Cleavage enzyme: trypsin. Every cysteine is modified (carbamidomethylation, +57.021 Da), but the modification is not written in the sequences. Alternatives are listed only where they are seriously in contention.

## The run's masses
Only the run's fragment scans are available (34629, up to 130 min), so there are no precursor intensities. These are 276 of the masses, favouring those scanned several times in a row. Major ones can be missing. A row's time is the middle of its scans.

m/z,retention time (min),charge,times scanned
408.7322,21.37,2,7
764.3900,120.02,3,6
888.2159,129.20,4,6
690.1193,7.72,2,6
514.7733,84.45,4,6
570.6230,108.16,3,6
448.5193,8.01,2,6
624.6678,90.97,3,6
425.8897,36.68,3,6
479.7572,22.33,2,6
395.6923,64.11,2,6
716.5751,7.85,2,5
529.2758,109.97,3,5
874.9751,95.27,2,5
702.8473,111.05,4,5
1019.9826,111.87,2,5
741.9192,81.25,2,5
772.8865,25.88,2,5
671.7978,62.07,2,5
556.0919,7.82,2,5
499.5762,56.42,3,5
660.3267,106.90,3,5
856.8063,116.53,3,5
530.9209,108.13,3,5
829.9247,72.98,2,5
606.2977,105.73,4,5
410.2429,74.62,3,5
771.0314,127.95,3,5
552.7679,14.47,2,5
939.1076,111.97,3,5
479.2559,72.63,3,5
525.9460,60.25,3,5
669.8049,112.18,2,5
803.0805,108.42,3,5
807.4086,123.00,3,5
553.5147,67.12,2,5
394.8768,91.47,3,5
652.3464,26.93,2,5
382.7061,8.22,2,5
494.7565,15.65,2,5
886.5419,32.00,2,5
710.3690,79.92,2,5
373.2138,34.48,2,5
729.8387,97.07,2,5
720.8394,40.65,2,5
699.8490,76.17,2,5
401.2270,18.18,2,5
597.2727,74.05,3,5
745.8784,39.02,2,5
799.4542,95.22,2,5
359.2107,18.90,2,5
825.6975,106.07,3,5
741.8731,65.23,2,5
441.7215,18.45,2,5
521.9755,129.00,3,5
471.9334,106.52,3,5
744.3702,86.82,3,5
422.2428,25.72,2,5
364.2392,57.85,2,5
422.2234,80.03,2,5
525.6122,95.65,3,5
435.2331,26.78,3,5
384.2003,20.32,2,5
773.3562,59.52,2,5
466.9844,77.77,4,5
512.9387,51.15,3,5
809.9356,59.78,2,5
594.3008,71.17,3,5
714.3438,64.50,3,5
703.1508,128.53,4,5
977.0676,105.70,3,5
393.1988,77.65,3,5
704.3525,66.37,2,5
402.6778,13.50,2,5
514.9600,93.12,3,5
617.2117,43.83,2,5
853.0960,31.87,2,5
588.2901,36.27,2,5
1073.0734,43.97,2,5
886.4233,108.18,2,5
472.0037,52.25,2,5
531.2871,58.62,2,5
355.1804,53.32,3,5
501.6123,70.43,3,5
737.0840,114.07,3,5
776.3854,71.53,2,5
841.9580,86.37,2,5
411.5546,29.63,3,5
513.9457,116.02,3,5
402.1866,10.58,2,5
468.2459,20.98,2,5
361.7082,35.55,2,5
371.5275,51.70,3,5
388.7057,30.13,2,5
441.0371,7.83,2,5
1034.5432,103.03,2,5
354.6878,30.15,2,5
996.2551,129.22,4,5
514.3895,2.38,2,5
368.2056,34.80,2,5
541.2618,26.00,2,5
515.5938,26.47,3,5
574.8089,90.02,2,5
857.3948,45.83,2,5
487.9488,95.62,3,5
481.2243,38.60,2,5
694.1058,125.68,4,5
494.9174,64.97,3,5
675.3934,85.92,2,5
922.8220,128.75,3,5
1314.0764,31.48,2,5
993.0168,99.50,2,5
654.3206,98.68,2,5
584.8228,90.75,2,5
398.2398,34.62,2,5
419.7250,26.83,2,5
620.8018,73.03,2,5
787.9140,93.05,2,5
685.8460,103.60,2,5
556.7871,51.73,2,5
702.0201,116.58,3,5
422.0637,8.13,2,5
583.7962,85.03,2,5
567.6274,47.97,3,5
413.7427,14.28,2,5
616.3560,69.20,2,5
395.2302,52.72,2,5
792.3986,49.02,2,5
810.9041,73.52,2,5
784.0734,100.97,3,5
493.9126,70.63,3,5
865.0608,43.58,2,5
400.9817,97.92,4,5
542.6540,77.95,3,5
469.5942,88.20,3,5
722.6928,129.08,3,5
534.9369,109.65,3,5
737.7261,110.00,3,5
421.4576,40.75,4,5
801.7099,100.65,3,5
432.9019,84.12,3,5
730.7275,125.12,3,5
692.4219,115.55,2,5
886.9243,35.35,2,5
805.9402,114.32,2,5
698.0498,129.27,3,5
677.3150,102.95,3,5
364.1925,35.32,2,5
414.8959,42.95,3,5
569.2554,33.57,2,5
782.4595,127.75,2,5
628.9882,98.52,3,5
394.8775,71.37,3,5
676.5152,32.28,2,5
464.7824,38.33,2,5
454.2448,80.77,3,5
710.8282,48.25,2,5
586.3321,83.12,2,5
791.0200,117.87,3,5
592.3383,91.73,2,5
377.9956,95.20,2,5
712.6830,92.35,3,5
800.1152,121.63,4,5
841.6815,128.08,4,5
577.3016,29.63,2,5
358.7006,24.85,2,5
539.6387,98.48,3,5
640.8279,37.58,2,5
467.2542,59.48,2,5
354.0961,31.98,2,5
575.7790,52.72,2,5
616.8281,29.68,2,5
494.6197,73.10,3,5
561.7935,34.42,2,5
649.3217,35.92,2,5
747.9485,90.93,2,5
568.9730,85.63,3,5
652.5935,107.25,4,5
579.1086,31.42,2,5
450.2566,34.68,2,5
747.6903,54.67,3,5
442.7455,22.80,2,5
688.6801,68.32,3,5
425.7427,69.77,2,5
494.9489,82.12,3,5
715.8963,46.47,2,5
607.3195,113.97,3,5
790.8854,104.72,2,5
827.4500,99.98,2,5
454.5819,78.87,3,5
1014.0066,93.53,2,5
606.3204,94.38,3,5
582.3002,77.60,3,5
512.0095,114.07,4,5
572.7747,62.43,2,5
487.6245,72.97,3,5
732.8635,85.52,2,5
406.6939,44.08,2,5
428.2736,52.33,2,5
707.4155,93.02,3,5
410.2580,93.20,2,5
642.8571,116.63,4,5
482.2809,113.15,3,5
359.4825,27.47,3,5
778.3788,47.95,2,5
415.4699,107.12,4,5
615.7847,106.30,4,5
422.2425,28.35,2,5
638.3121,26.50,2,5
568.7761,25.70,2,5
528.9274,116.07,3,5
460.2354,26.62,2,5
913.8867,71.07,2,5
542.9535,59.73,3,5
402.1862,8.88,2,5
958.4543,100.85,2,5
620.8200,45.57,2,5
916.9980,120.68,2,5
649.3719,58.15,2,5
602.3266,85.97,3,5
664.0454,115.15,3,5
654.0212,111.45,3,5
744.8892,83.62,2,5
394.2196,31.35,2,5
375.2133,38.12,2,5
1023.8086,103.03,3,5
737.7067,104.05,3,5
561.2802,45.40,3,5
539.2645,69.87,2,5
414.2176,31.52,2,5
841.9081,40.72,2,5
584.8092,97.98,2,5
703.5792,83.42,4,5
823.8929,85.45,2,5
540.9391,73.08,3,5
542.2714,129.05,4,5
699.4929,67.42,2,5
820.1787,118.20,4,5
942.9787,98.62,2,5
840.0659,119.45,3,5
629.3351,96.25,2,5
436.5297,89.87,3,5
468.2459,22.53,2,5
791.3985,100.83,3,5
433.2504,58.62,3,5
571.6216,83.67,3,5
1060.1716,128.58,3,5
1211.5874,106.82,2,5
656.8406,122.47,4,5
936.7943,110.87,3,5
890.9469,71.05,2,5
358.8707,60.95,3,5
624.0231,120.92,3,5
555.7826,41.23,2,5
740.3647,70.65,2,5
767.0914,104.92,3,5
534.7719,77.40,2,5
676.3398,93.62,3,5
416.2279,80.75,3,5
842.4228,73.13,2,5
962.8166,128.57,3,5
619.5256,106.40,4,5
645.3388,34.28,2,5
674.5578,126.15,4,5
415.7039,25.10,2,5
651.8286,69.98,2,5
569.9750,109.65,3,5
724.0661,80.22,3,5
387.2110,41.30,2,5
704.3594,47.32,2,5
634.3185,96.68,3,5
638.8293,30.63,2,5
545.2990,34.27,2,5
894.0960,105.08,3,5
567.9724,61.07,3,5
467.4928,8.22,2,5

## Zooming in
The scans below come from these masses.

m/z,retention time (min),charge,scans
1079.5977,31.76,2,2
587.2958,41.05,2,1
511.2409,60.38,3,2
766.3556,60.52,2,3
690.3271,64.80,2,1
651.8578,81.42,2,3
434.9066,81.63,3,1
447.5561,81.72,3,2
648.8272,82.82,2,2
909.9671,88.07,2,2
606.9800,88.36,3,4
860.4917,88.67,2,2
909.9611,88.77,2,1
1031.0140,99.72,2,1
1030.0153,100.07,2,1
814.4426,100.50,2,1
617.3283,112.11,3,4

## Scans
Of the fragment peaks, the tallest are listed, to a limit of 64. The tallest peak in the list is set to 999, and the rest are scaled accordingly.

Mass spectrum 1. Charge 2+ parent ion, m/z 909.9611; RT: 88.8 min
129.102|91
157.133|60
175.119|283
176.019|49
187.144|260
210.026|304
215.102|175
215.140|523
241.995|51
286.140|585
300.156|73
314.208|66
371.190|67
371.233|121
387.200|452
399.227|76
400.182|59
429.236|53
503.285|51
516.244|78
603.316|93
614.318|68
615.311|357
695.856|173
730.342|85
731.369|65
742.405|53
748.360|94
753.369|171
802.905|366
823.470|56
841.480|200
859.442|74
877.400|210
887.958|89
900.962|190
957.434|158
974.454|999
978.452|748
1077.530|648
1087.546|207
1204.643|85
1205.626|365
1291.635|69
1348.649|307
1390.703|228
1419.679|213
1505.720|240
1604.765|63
Peptide: TLVDGQKVTFDVEPDR (99%)
Fragment assignments: 978.452 [y8]; 1077.530 [y9]; 215.140 [b2]; 387.200 [y3]; 802.905 [y14^2]; 1205.626 [y10]; 615.311 [y5]; 175.119 [y1]; 187.144 [a2]; 1505.720 [y13]; 1390.703 [y12]; 877.400 [y7]; 841.480 [b8]; 900.962 [p-H2O^2]; 695.856 [y12^2]; 753.369 [y13^2]; 603.316 [y10^2]; 730.342 [y6]; 1204.643 [b11]; 516.244 [y4]; 859.442 [y15^2]; 614.318 [b6]; 314.208 [b3]; 400.182 [int(VDGQ)]; 823.470 [b8-H2O]; 742.405 [b7]; 429.236 [b4]
Another precursor seems to contribute: VDAIAGGFLPENSGANSAK, 2+, precursor 909.45. Ions: 215.102 [b2]; 286.140 [b3]; 399.227 [b4]; 748.360 [y8]; 974.454 [y10]; 1087.546 [y11]; 1291.635 [y13]; 1348.649 [y14]

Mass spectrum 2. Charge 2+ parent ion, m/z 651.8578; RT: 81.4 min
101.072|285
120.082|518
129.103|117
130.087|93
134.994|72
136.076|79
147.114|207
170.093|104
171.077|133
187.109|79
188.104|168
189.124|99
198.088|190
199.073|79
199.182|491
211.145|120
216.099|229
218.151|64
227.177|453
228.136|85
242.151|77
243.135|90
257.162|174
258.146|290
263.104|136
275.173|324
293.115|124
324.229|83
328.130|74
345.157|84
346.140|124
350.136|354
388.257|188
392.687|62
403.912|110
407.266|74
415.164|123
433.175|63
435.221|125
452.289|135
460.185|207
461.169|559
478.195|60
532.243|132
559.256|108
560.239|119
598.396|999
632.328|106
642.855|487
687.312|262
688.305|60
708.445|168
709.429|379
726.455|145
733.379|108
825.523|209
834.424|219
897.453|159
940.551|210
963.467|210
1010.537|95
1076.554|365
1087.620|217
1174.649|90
Peptide: QSFDVQPLIQK (99%)
Fragment assignments: 598.396 [y5]; 461.169 [b4-NH3]; 120.082 [F immonium]; 642.855 [p-H2O^2]; 709.429 [y6-NH3]; 350.136 [int(SFD)]; 275.173 [y2]; 258.146 [y2-NH3]; 101.072 [a1]; 687.312 [b6-H2O]; 216.099 [b2]; 1087.620 [y9]; 940.551 [y8]; 825.523 [y7]; 460.185 [b4-H2O]; 147.114 [y1]; 198.088 [b2-H2O]; 388.257 [y3]; 257.162 [y2-H2O]; 188.104 [a2]; 897.453 [b8-H2O]; 726.455 [y6]; 263.104 [int(FD)]; 452.289 [int(QPLI)]; 346.140 [b3-NH3]; 211.145 [int(PL)]; 560.239 [b5-NH3]; 129.103 [y1-H2O]; 559.256 [b5-H2O]; 1010.537 [b9-H2O]; 130.087 [y1-NH3]; 1174.649 [y10]; 228.136 [int(VQ)]; 345.157 [b3-H2O]; 324.229 [int(PLI)]; 199.073 [b2-NH3]; 242.151 [int(IQ)]; 478.195 [b4]
Another precursor seems to contribute: ILLETTGIEDAK, 2+, precursor 651.86. Ions: 218.151 [y2]; 227.177 [b2]; 632.328 [y6]; 733.379 [y7]; 834.424 [y8]; 963.467 [y9]; 1076.554 [y10]

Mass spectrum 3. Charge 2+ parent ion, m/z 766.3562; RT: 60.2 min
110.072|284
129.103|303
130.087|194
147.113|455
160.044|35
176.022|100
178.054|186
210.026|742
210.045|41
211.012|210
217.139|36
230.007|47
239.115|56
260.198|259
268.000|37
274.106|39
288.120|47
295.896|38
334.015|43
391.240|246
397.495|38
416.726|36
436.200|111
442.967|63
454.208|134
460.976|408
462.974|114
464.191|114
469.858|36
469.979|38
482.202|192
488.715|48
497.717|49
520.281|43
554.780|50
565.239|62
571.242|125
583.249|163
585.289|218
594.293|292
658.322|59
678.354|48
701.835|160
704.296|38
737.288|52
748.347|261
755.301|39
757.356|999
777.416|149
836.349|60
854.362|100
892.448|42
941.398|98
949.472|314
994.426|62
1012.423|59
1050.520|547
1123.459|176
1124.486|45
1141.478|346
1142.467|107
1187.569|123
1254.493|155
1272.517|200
Peptide: ESGAHTGDVSAEMLK (99%)
Fragment assignments: 757.356 [p-H2O^2]; 1050.520 [y10]; 147.113 [y1]; 1141.478 [b12]; 949.472 [y9]; 129.103 [y1-H2O]; 594.293 [y11^2]; 110.072 [H immonium]; 260.198 [y2]; 391.240 [y3]; 585.289 [y11-H2O^2]; 1272.517 [b13]; 130.087 [y1-NH3]; 482.202 [b5]; 1123.459 [b12-H2O]; 583.249 [b6]; 701.835 [y14^2]; 1254.493 [b13-H2O]; 777.416 [y7]; 454.208 [a5]; 571.242 [b12^2]; 1187.569 [y11]; 464.191 [b5-H2O]; 854.362 [b9]; 941.398 [b10]; 565.239 [b6-H2O]; 994.426 [b11-H2O]; 836.349 [b9-H2O]; 1012.423 [b11]; 658.322 [y13^2]; 239.115 [int(HT)]; 737.288 [b8-H2O]; 497.717 [b11-H2O^2]; 678.354 [y6]; 288.120 [int(SAE)]; 520.281 [y4]; 892.448 [y8]; 274.106 [b3]; 755.301 [b8]

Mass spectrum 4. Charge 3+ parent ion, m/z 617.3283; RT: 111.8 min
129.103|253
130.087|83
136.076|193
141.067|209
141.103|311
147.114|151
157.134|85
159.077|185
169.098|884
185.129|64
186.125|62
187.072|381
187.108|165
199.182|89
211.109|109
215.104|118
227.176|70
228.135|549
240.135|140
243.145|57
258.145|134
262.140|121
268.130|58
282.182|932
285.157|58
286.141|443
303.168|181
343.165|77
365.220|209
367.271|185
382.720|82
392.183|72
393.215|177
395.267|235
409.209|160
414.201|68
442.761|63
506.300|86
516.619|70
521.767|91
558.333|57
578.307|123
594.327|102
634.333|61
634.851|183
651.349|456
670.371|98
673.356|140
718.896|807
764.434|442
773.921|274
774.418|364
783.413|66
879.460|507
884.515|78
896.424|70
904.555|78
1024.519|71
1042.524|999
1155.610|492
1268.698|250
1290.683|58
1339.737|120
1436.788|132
Peptide: ADVQPALLYDLGGKFDK (85%); else ADVQPAILYDLGGKFDK (15%)
I/L variants: identical fragment masses.
Fragment assignments under the best match: 1042.524 [y9]; 282.182 [int(PAL)]; 169.098 [int(PA)]; 718.896 [y13^2]; 228.135 [int(VQ)]; 879.460 [y8]; 1155.610 [y10]; 651.349 [y6]; 286.141 [b3]; 764.434 [y7]; 187.072 [b2]; 774.418 [y14-NH3^2]; 141.103 [int(PA-CO)]; 773.921 [y14-H2O^2]; 129.103 [y1-H2O]; 1268.698 [y11]; 395.267 [int(PALL)]; 136.076 [Y immonium]; 159.077 [a2]; 634.851 [y11^2]; 187.108 [int(DV-CO)]; 409.209 [y3]; 147.114 [y1]; 673.356 [int(PALLYD)]; 258.145 [a3]; 1436.788 [y13]; 578.307 [y10^2]; 262.140 [y2]; 1339.737 [y12]; 215.104 [int(DV)]; 594.327 [y5]; 670.371 [y12^2]; 521.767 [y9^2]; 199.182 [int(LL-CO)]; 157.134 [int(AL-CO)]; 130.087 [y1-NH3]; 382.720 [y7^2]; 343.165 [int(DVQ)]; 392.183 [y3-NH3]; 1024.519 [y9-H2O]; 227.176 [int(LL)]; 414.201 [b4]; 185.129 [int(AL)]; 186.125 [int(GK)]; 268.130 [b3-H2O]; 558.333 [int(PALLY)]; 243.145 [int(GGK)]

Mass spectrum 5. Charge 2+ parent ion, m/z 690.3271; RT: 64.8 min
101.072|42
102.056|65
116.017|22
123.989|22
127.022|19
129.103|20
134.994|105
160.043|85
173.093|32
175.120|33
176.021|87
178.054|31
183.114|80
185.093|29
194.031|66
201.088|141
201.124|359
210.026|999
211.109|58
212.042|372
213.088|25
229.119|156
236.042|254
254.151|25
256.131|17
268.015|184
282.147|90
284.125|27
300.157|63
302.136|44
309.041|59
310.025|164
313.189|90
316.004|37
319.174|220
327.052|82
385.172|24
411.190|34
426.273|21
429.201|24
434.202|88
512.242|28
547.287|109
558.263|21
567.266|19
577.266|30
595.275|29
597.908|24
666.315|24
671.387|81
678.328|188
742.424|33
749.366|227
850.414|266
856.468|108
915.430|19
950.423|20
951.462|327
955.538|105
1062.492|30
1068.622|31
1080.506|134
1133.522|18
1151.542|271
Peptide: EVAETTAMIDGSR (99%)
Fragment assignments: 201.124 [a2]; 951.462 [y9]; 1151.542 [y11]; 850.414 [y8]; 749.366 [y7]; 319.174 [y3]; 678.328 [y6]; 229.119 [b2]; 201.088 [int(AE)]; 1080.506 [y10]; 547.287 [y5]; 282.147 [b3-H2O]; 434.202 [y4]; 102.056 [a1]; 300.157 [b3]; 211.109 [b2-H2O]; 302.136 [int(AET)]; 411.190 [b4-H2O]; 175.120 [y1]; 173.093 [int(TA)]; 1062.492 [y10-H2O]; 512.242 [b5-H2O]; 284.125 [int(AET-H2O)]; 429.201 [b4]; 567.266 [y11-H2O^2]; 1133.522 [y11-H2O]
Another precursor seems to contribute: IAQIVNAPAASVAR, 2+, precursor 690.90. Ions: 313.189 [b3]; 426.273 [b4]; 671.387 [y7]; 742.424 [y8]; 856.468 [y9]; 955.538 [y10]; 1068.622 [y11]

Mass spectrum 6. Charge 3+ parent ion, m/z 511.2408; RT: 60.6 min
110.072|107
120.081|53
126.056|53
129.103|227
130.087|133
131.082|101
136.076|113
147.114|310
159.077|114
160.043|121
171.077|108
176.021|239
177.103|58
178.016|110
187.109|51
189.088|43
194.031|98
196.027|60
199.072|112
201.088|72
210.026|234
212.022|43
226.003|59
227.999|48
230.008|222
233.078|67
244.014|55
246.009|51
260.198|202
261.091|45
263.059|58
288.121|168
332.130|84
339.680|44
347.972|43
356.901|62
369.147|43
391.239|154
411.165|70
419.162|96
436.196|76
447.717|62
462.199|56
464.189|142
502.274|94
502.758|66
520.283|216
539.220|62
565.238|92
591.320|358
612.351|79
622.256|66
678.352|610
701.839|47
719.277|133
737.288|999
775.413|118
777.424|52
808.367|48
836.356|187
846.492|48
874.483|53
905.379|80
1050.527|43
The same neutral mass as scan 3, at another charge and at about the same time. Shared peaks include that scan's y1, y2, y3, y4, y6, y7, y10 and y14^2.
Peptide: ESGAHTGDVSAEMLK (99%)
Fragment assignments: 737.288 [b8-H2O]; 678.352 [y6]; 591.320 [y5]; 147.114 [y1]; 129.103 [y1-H2O]; 520.283 [y4]; 260.198 [y2]; 836.356 [b9-H2O]; 288.121 [int(SAE)]; 391.239 [y3]; 464.189 [b5-H2O]; 130.087 [y1-NH3]; 159.077 [int(TG)]; 199.072 [b2-H2O]; 110.072 [H immonium]; 131.082 [int(TG-CO)]; 419.162 [int(SAEM)]; 502.274 [y4-H2O]; 565.238 [b6-H2O]; 332.130 [int(AEM)]; 201.088 [int(AE)]; 411.165 [int(HTGD)]; 622.256 [b7-H2O]; 462.199 [b10-H2O^2]; 777.424 [y7]; 187.109 [int(VS)]; 701.839 [y14^2]; 261.091 [int(EM)]; 339.680 [y6^2]; 1050.527 [y10]; 189.088 [a2]; 369.147 [b8-H2O^2]

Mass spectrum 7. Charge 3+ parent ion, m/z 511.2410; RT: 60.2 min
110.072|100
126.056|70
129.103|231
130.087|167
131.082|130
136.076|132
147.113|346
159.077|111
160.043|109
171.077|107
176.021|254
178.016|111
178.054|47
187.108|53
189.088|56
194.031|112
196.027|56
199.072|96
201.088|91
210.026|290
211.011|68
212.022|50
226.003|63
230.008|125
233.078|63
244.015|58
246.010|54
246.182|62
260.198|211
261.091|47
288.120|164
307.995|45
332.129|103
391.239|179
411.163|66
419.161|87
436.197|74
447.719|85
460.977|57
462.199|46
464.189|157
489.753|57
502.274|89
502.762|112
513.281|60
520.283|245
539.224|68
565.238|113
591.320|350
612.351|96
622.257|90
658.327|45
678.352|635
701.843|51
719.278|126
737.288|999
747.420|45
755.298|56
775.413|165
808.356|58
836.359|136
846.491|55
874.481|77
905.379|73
The same precursor as scan 6 and at about the same time. Shared peaks include scan 6's y1, y2, y3, y4, y5, y6 and y14^2.
Peptide: ESGAHTGDVSAEMLK (99%)
Fragment assignments: 737.288 [b8-H2O]; 678.352 [y6]; 591.320 [y5]; 147.113 [y1]; 520.283 [y4]; 129.103 [y1-H2O]; 260.198 [y2]; 391.239 [y3]; 130.087 [y1-NH3]; 288.120 [int(SAE)]; 464.189 [b5-H2O]; 836.359 [b9-H2O]; 131.082 [int(TG-CO)]; 565.238 [b6-H2O]; 159.077 [int(TG)]; 332.129 [int(AEM)]; 110.072 [H immonium]; 199.072 [b2-H2O]; 201.088 [int(AE)]; 622.257 [b7-H2O]; 502.274 [y4-H2O]; 419.161 [int(SAEM)]; 411.163 [int(HTGD)]; 189.088 [a2]; 755.298 [b8]; 187.108 [int(VS)]; 701.843 [y14^2]; 261.091 [int(EM)]; 462.199 [b10-H2O^2]; 658.327 [y13^2]

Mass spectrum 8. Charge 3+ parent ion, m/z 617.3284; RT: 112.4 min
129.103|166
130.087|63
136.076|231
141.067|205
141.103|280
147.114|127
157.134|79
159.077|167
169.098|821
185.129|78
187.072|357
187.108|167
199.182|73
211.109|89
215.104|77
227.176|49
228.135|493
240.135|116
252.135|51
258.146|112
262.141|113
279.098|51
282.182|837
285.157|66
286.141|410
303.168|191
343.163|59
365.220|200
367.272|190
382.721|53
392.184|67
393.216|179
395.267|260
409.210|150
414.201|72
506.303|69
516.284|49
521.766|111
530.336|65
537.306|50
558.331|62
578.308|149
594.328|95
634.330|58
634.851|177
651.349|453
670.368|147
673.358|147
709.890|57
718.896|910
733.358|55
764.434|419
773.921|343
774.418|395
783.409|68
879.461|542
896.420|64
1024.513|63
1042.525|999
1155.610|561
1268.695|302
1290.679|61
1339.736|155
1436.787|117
The same precursor as scan 4. Recurring here: that scan's y10, y10^2, y11, y11^2, y12, y12^2, y13 and y13^2.
Peptide: ADVQPALLYDLGGKFDK (85%); else ADVQPAILYDLGGKFDK (15%)
I/L variants: identical fragment masses.
Fragment assignments under the best match: 1042.525 [y9]; 718.896 [y13^2]; 282.182 [int(PAL)]; 169.098 [int(PA)]; 1155.610 [y10]; 879.461 [y8]; 228.135 [int(VQ)]; 651.349 [y6]; 764.434 [y7]; 286.141 [b3]; 774.418 [y14-NH3^2]; 187.072 [b2]; 773.921 [y14-H2O^2]; 1268.695 [y11]; 141.103 [int(PA-CO)]; 395.267 [int(PALL)]; 136.076 [Y immonium]; 634.851 [y11^2]; 159.077 [a2]; 187.108 [int(DV-CO)]; 129.103 [y1-H2O]; 1339.736 [y12]; 409.210 [y3]; 578.308 [y10^2]; 670.368 [y12^2]; 673.358 [int(PALLYD)]; 147.114 [y1]; 1436.787 [y13]; 262.141 [y2]; 258.146 [a3]; 521.766 [y9^2]; 594.328 [y5]; 157.134 [int(AL-CO)]; 185.129 [int(AL)]; 215.104 [int(DV)]; 199.182 [int(LL-CO)]; 414.201 [b4]; 392.184 [y3-NH3]; 1024.513 [y9-H2O]; 130.087 [y1-NH3]; 558.331 [int(PALLY)]; 343.163 [int(DVQ)]; 709.890 [y13-H2O^2]; 382.721 [y7^2]; 279.098 [int(YD)]; 537.306 [y4]; 227.176 [int(LL)]

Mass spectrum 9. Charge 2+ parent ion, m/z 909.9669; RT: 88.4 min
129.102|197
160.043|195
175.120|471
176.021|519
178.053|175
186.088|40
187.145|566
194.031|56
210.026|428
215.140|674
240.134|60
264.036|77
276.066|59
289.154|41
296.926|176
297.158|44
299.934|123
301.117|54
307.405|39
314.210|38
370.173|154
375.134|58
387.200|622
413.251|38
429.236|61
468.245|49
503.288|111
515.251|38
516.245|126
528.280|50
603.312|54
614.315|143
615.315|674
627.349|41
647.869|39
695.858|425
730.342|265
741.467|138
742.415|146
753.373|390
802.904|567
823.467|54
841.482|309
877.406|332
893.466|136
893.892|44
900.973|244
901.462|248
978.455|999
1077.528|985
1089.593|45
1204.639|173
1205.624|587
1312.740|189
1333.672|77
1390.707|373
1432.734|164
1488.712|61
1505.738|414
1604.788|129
Same precursor as scan 1 and at about the same time. The peaks in common include scan 1's y9, y10, y10^2, y12, y12^2, y13, y13^2 and y14^2.
Peptide: TLVDGQKVTFDVEPDR (99%)
Fragment assignments: 978.455 [y8]; 1077.528 [y9]; 215.140 [b2]; 615.315 [y5]; 387.200 [y3]; 1205.624 [y10]; 802.904 [y14^2]; 187.145 [a2]; 175.120 [y1]; 695.858 [y12^2]; 1505.738 [y13]; 753.373 [y13^2]; 1390.707 [y12]; 877.406 [y7]; 841.482 [b8]; 730.342 [y6]; 901.462 [p-NH3^2]; 900.973 [p-H2O^2]; 1204.639 [b11]; 1432.734 [b13]; 370.173 [y3-NH3]; 742.415 [b7]; 614.315 [b6]; 1604.788 [y14]; 516.245 [y4]; 1333.672 [y11]; 429.236 [b4]; 1488.712 [y13-NH3]; 603.312 [y10^2]; 301.117 [int(DGQ)]; 823.467 [b8-H2O]; 468.245 [b5-H2O]; 1089.593 [b10]; 186.088 [int(GQ)]; 314.210 [b3]; 413.251 [int(GQKV)]

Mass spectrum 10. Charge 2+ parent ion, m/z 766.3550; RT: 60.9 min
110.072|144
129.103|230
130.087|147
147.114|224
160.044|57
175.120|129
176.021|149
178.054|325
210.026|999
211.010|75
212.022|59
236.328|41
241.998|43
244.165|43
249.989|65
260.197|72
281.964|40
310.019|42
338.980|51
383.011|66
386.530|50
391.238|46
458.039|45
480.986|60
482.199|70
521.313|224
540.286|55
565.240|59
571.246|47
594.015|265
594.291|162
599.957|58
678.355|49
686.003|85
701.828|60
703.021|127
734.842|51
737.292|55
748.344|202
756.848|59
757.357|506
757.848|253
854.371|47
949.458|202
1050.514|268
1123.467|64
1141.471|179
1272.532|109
The same precursor as scan 3. Recurring here: that scan's y1, y2, y3, y6, y9, y10, y11^2 and y14^2.
Peptide: ESGAHTGDVSAEMLK (99%)
Fragment assignments: 757.357 [p-H2O^2]; 1050.514 [y10]; 757.848 [p-NH3^2]; 129.103 [y1-H2O]; 147.114 [y1]; 949.458 [y9]; 1141.471 [b12]; 594.291 [y11^2]; 130.087 [y1-NH3]; 110.072 [H immonium]; 1272.532 [b13]; 260.197 [y2]; 482.199 [b5]; 1123.467 [b12-H2O]; 701.828 [y14^2]; 565.240 [b6-H2O]; 737.292 [b8-H2O]; 678.355 [y6]; 854.371 [b9]; 571.246 [b12^2]; 391.238 [y3]

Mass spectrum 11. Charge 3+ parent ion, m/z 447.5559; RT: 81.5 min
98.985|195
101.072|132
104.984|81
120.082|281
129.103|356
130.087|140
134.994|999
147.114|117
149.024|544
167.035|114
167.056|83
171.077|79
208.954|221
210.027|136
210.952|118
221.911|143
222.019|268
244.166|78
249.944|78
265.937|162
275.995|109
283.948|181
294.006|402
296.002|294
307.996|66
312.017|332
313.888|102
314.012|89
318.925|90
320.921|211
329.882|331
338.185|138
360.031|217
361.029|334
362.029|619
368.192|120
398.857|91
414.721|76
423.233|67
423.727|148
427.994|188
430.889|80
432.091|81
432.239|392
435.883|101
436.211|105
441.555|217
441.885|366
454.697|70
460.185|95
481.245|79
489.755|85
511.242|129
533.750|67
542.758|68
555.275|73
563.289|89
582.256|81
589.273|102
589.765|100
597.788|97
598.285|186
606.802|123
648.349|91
Peptide: not identified

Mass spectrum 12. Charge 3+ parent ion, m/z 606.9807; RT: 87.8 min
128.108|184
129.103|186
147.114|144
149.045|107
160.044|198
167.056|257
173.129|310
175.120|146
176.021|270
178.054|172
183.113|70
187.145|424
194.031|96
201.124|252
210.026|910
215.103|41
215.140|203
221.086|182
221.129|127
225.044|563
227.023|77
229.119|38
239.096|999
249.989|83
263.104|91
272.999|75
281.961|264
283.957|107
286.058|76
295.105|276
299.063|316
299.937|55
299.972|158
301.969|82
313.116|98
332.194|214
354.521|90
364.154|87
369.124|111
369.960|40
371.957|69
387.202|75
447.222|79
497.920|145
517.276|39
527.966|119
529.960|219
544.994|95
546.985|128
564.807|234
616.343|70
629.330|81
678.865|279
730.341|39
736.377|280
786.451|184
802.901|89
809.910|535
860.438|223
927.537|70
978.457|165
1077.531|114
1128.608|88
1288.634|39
Same neutral mass as scan 9, in a different charge state. Shared peaks include that scan's b2, y1, y3, y6, y8, y9 and y14^2.
Peptide: TLVDGQKVTFDVEPDR (90%)
Fragment assignments: 187.145 [a2]; 215.140 [b2]; 978.457 [y8]; 175.120 [y1]; 1077.531 [y9]; 802.901 [y14^2]; 387.202 [y3]; 730.341 [y6]

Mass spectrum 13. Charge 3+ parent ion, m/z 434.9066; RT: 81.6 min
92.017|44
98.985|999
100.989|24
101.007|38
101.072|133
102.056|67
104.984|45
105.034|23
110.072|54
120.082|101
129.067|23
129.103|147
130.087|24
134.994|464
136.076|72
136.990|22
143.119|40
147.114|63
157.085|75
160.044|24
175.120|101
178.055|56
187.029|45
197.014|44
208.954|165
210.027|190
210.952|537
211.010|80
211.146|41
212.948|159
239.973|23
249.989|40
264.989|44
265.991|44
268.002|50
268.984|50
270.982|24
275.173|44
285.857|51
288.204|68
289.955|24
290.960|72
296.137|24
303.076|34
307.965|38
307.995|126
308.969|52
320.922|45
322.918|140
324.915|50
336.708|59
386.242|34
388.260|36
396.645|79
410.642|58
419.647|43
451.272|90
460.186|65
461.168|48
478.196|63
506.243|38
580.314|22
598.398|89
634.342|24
The same neutral mass as scan 2, at another charge and at about the same time. The peaks in common include scan 2's b4, y1, y2, y3 and y5.
Peptide: QSFDVQPLIQK (90%)
Fragment assignments: 129.103 [y1-H2O]; 101.072 [a1]; 120.082 [F immonium]; 598.398 [y5]; 460.186 [b4-H2O]; 478.196 [b4]; 147.114 [y1]; 461.168 [b4-NH3]; 275.173 [y2]; 388.260 [y3]; 130.087 [y1-NH3]

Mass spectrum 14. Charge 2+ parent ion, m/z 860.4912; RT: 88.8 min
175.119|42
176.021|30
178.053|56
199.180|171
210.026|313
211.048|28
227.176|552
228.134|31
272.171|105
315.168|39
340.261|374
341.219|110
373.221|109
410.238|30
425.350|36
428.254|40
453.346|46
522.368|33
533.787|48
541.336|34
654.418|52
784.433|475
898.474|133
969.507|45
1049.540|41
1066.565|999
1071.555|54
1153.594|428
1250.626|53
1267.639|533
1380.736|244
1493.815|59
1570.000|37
Peptide: LLILNSPANPTGGVTPR (99%)
Fragment assignments: 1066.565 [y11]; 227.176 [b2]; 1267.639 [y13]; 784.433 [y8]; 1153.594 [y12]; 340.261 [b3]; 1380.736 [y14]; 199.180 [a2]; 898.474 [y9]; 341.219 [int(ILN)]; 373.221 [y3]; 272.171 [y2]; 1493.815 [y15]; 1250.626 [y13-NH3]; 654.418 [b6]; 533.787 [y11^2]; 453.346 [b4]; 969.507 [y10]; 175.119 [y1]; 1049.540 [y11-NH3]; 428.254 [int(ILNS)]; 315.168 [int(LNS)]; 425.350 [a4]; 228.134 [int(LN)]

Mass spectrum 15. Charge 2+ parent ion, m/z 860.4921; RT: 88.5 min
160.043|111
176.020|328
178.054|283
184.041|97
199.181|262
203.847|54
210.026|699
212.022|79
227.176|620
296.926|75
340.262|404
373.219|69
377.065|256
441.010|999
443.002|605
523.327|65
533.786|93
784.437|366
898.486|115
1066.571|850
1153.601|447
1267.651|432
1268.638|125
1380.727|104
Same precursor as scan 14 and at about the same time. Shared peaks include that scan's y3, y8, y9, y11, y11^2, y12, y13 and y14.
Peptide: LLILNSPANPTGGVTPR (99%)
Fragment assignments: 1066.571 [y11]; 227.176 [b2]; 1153.601 [y12]; 1267.651 [y13]; 340.262 [b3]; 784.437 [y8]; 199.181 [a2]; 898.486 [y9]; 1380.727 [y14]; 533.786 [y11^2]; 373.219 [y3]

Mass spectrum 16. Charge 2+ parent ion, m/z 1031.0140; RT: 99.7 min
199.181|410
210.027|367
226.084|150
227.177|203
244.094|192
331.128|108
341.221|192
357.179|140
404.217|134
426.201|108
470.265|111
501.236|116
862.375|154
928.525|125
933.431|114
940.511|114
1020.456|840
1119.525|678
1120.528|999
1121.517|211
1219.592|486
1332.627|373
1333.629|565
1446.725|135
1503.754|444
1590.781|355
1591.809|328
Peptide: IINESGLNVVSADDLDDAAK as its M+2 isotope (80%); else IINESGLN[Deamidated]VVSADDLDDAAK as its M+1 isotope (10%)
Deamidation and a 13C precursor both add about 1 Da.
Fragment assignments under the best match: 1120.528 [y11+i]; 1020.456 [y10]; 1119.525 [y11]; 1333.629 [y13+i]; 199.181 [a2]; 1332.627 [y13]; 227.177 [b2]; 341.221 [b3]; 244.094 [int(NE)]; 226.084 [int(NE-H2O)]; 357.179 [int(INE)]; 404.217 [y4]; 501.236 [y5-H2O]; 933.431 [y9]; 940.511 [b9]; 470.265 [b4]; 331.128 [int(NES)]

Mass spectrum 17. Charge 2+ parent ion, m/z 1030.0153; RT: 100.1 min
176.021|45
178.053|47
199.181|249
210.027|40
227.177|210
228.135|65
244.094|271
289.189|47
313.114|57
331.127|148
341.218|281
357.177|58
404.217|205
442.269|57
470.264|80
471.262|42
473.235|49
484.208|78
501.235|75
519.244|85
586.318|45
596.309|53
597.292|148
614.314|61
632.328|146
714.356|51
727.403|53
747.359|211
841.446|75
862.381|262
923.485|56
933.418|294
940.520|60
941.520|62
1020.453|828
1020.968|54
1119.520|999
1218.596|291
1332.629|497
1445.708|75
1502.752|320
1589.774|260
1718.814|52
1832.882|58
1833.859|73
Peptide: IINESGLNVVSADDLDDAAK (99%)
Fragment assignments: 1119.520 [y11]; 1020.453 [y10]; 1332.629 [y13]; 1502.752 [y15]; 933.418 [y9]; 1218.596 [y12]; 341.218 [b3]; 244.094 [int(NE)]; 862.381 [y8]; 1589.774 [y16]; 199.181 [a2]; 747.359 [y7]; 227.177 [b2]; 404.217 [y4]; 331.127 [int(NES)]; 597.292 [b6-NH3]; 632.328 [y6]; 519.244 [y5]; 470.264 [b4]; 841.446 [b8]; 501.235 [y5-H2O]; 1445.708 [y14]; 228.135 [int(IN)]; 941.520 [b9+i]; 614.314 [b6]; 940.520 [b9]; 1832.882 [y18]; 357.177 [int(INE)]; 313.114 [int(NES-H2O)]; 442.269 [a4]; 923.485 [b9-NH3]; 727.403 [b7]; 596.309 [b6-H2O]; 1718.814 [y17]; 714.356 [y14-H2O^2]; 289.189 [y3]

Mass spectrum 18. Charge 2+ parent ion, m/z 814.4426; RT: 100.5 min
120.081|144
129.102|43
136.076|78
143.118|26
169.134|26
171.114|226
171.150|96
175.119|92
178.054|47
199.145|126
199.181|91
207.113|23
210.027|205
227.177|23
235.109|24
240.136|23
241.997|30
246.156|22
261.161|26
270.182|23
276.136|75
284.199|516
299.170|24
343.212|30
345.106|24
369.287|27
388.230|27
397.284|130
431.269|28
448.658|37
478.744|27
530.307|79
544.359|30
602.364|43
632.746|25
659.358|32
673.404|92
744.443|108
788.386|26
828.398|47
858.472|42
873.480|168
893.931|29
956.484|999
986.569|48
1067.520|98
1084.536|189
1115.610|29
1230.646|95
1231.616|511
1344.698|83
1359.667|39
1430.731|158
Peptide: AVLIFQPAEEGLGGAR (99%)
Fragment assignments: 956.484 [y10]; 284.199 [b3]; 1231.616 [y12]; 171.114 [b2]; 1084.536 [y11]; 120.081 [F immonium]; 397.284 [b4]; 1067.520 [y11-NH3]; 175.119 [y1]; 199.181 [int(LI-CO)]; 1344.698 [y13]; 530.307 [y6]; 276.136 [int(FQ)]; 659.358 [y7]; 544.359 [b5]; 478.744 [y10^2]; 369.287 [a4]; 143.118 [a2]; 788.386 [y8]; 261.161 [int(IF)]; 299.170 [int(LGGA)]; 227.177 [int(LI)]; 246.156 [y2]
Another precursor seems to contribute: VVAEDELEAATLAAAR, 2+, precursor 814.93. Ions: 199.145 [b2]; 270.182 [b3]; 388.230 [y4]; 602.364 [y6]; 673.404 [y7]; 744.443 [y8]; 873.480 [y9]; 986.569 [y10]; 1115.610 [y11]; 1230.646 [y12]

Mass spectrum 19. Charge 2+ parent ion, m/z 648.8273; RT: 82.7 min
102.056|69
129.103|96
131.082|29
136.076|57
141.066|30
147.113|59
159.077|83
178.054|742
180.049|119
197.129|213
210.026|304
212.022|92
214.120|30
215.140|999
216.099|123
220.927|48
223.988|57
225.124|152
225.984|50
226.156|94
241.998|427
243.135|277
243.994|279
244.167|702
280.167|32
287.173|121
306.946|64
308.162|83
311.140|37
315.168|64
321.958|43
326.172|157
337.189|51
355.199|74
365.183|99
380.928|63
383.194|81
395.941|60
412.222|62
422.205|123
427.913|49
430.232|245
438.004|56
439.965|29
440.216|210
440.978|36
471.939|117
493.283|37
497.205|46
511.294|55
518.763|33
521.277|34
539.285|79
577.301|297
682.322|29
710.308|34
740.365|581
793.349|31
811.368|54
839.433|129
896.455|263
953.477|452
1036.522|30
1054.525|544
Peptide: ELTGGVYFGEPK (99%)
Fragment assignments: 215.140 [a2]; 244.167 [y2]; 740.365 [y6]; 1054.525 [y10]; 953.477 [y9]; 577.301 [y5]; 243.135 [b2]; 896.455 [y8]; 430.232 [y4]; 440.216 [b5-H2O]; 326.172 [b3-H2O]; 225.124 [b2-H2O]; 839.433 [y7]; 216.099 [int(TGG)]; 129.103 [y1-H2O]; 226.156 [y2-H2O]; 159.077 [int(TG)]; 383.194 [b4-H2O]; 539.285 [b6-H2O]; 355.199 [y3-H2O]; 102.056 [a1]; 315.168 [int(TGGV)]; 412.222 [y4-H2O]; 147.113 [y1]; 136.076 [Y immonium]; 497.205 [int(YFGE)]; 311.140 [int(YF)]; 518.763 [y10-H2O^2]; 141.066 [int(TG-H2O)]; 214.120 [int(GGV)]; 1036.522 [y10-H2O]; 131.082 [int(TG-CO)]

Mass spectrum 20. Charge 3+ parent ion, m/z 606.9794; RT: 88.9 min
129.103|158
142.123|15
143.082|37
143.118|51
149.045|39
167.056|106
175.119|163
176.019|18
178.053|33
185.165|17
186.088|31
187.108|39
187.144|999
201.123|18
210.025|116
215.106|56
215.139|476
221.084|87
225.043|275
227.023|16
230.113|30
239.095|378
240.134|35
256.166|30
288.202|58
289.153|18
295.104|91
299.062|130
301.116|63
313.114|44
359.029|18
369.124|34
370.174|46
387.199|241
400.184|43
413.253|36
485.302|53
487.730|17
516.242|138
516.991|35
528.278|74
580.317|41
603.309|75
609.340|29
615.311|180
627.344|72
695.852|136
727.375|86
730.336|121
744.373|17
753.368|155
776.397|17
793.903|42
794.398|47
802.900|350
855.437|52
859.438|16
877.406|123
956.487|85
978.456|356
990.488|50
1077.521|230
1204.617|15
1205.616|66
Same neutral mass as scan 9, at another charge and at about the same time. Recurring here: scan 9's y7, y8, y9, y10, y10^2, y12^2, y13^2 and y14^2.
Peptide: TLVDGQKVTFDVEPDR (99%)
Fragment assignments: 187.144 [a2]; 215.139 [b2]; 978.456 [y8]; 802.900 [y14^2]; 387.199 [y3]; 1077.521 [y9]; 615.311 [y5]; 175.119 [y1]; 753.368 [y13^2]; 516.242 [y4]; 695.852 [y12^2]; 877.406 [y7]; 730.336 [y6]; 603.309 [y10^2]; 1205.616 [y10]; 301.116 [int(DGQ)]; 794.398 [y14-H2O^2+i]; 370.174 [y3-NH3]; 400.184 [int(VDGQ)]; 793.903 [y14-H2O^2]; 413.253 [int(GQKV)]; 186.088 [int(GQ)]; 201.123 [int(VT)]; 859.438 [y15^2]; 1204.617 [b11]

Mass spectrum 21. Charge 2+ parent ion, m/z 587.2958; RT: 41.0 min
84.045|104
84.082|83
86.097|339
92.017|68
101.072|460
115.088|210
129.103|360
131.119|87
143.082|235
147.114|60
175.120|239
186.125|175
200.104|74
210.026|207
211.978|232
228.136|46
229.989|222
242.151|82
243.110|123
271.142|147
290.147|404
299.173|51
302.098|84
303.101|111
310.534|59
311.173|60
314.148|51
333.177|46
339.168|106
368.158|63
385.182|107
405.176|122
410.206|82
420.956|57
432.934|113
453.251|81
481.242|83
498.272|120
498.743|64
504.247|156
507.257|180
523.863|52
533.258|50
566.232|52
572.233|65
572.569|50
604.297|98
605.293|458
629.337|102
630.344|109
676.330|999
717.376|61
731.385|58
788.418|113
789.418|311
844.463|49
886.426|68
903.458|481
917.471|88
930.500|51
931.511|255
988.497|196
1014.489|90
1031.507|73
Peptide: AAQNLATVDDR (99%)
Fragment assignments: 676.330 [y6]; 903.458 [y8]; 101.072 [Q immonium]; 605.293 [y5]; 290.147 [y2]; 86.097 [L/I immonium]; 789.418 [y7]; 175.120 [y1]; 143.082 [b2]; 115.088 [a2]; 507.257 [y9-H2O^2]; 504.247 [y4]; 271.142 [b3]; 243.110 [int(QN)]; 405.176 [y3]; 498.272 [b5]; 385.182 [b4]; 84.045 [Q-NH3 immonium]; 1014.489 [y9-NH3]; 481.242 [b5-NH3]; 200.104 [int(AQ)]; 886.426 [y8-NH3]; 368.158 [b4-NH3]; 314.148 [int(AQN)]; 299.173 [int(NLA)]; 228.136 [int(NL)]

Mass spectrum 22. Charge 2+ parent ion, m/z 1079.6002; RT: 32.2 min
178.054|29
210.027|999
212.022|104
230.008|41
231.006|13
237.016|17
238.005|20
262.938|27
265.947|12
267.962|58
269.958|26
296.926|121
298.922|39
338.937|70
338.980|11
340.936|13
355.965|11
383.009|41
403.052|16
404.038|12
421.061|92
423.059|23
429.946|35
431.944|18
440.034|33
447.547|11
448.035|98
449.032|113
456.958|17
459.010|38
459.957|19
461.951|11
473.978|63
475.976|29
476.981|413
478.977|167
Peptide: not identified

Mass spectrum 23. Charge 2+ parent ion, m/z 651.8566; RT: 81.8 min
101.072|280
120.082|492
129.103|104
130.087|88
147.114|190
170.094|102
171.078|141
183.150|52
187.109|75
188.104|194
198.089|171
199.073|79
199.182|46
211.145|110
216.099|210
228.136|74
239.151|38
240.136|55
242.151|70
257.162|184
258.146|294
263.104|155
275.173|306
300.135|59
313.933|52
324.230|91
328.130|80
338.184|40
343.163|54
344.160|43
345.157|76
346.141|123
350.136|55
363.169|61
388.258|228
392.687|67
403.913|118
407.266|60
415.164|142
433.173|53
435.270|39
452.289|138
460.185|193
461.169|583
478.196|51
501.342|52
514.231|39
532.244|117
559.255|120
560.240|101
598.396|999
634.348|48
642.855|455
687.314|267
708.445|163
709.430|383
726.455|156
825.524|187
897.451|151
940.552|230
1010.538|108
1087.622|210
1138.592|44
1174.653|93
Same neutral mass as scan 13, at another charge and at about the same time. Recurring here: that scan's b4, y1, y2, y3 and y5.
Peptide: QSFDVQPLIQK (99%)
Fragment assignments: 598.396 [y5]; 461.169 [b4-NH3]; 120.082 [F immonium]; 642.855 [p-H2O^2]; 709.430 [y6-NH3]; 275.173 [y2]; 258.146 [y2-NH3]; 101.072 [a1]; 687.314 [b6-H2O]; 940.552 [y8]; 388.258 [y3]; 216.099 [b2]; 1087.622 [y9]; 188.104 [a2]; 460.185 [b4-H2O]; 147.114 [y1]; 825.524 [y7]; 257.162 [y2-H2O]; 198.089 [b2-H2O]; 726.455 [y6]; 263.104 [int(FD)]; 897.451 [b8-H2O]; 452.289 [int(QPLI)]; 346.141 [b3-NH3]; 559.255 [b5-H2O]; 211.145 [int(PL)]; 1010.538 [b9-H2O]; 129.103 [y1-H2O]; 560.240 [b5-NH3]; 1174.653 [y10]; 324.230 [int(PLI)]; 130.087 [y1-NH3]; 199.073 [b2-NH3]; 345.157 [b3-H2O]; 228.136 [int(VQ)]; 242.151 [int(IQ)]; 363.169 [b3]; 350.136 [int(SFD)]; 343.163 [int(DVQ)]; 501.342 [y4]; 183.150 [int(PL-CO)]; 478.196 [b4]; 1138.592 [b10-H2O]

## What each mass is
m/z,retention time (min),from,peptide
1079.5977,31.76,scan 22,no label
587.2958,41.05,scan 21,AAQNLATVDDR
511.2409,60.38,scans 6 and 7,ESGAHTGDVSAEMLK
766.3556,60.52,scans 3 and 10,ESGAHTGDVSAEMLK
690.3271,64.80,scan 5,EVAETTAMIDGSR
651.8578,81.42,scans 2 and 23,QSFDVQPLIQK
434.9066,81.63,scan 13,QSFDVQPLIQK
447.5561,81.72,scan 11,no label
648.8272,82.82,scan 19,ELTGGVYFGEPK
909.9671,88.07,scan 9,TLVDGQKVTFDVEPDR
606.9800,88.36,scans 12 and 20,TLVDGQKVTFDVEPDR
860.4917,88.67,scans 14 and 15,LLILNSPANPTGGVTPR
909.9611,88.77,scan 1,TLVDGQKVTFDVEPDR
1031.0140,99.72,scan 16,IINESGLNVVSADDLDDAAK as its M+2 isotope (uncertain)
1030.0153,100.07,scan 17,IINESGLNVVSADDLDDAAK
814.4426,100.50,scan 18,AVLIFQPAEEGLGGAR
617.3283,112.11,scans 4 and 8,ADVQPALLYDLGGKFDK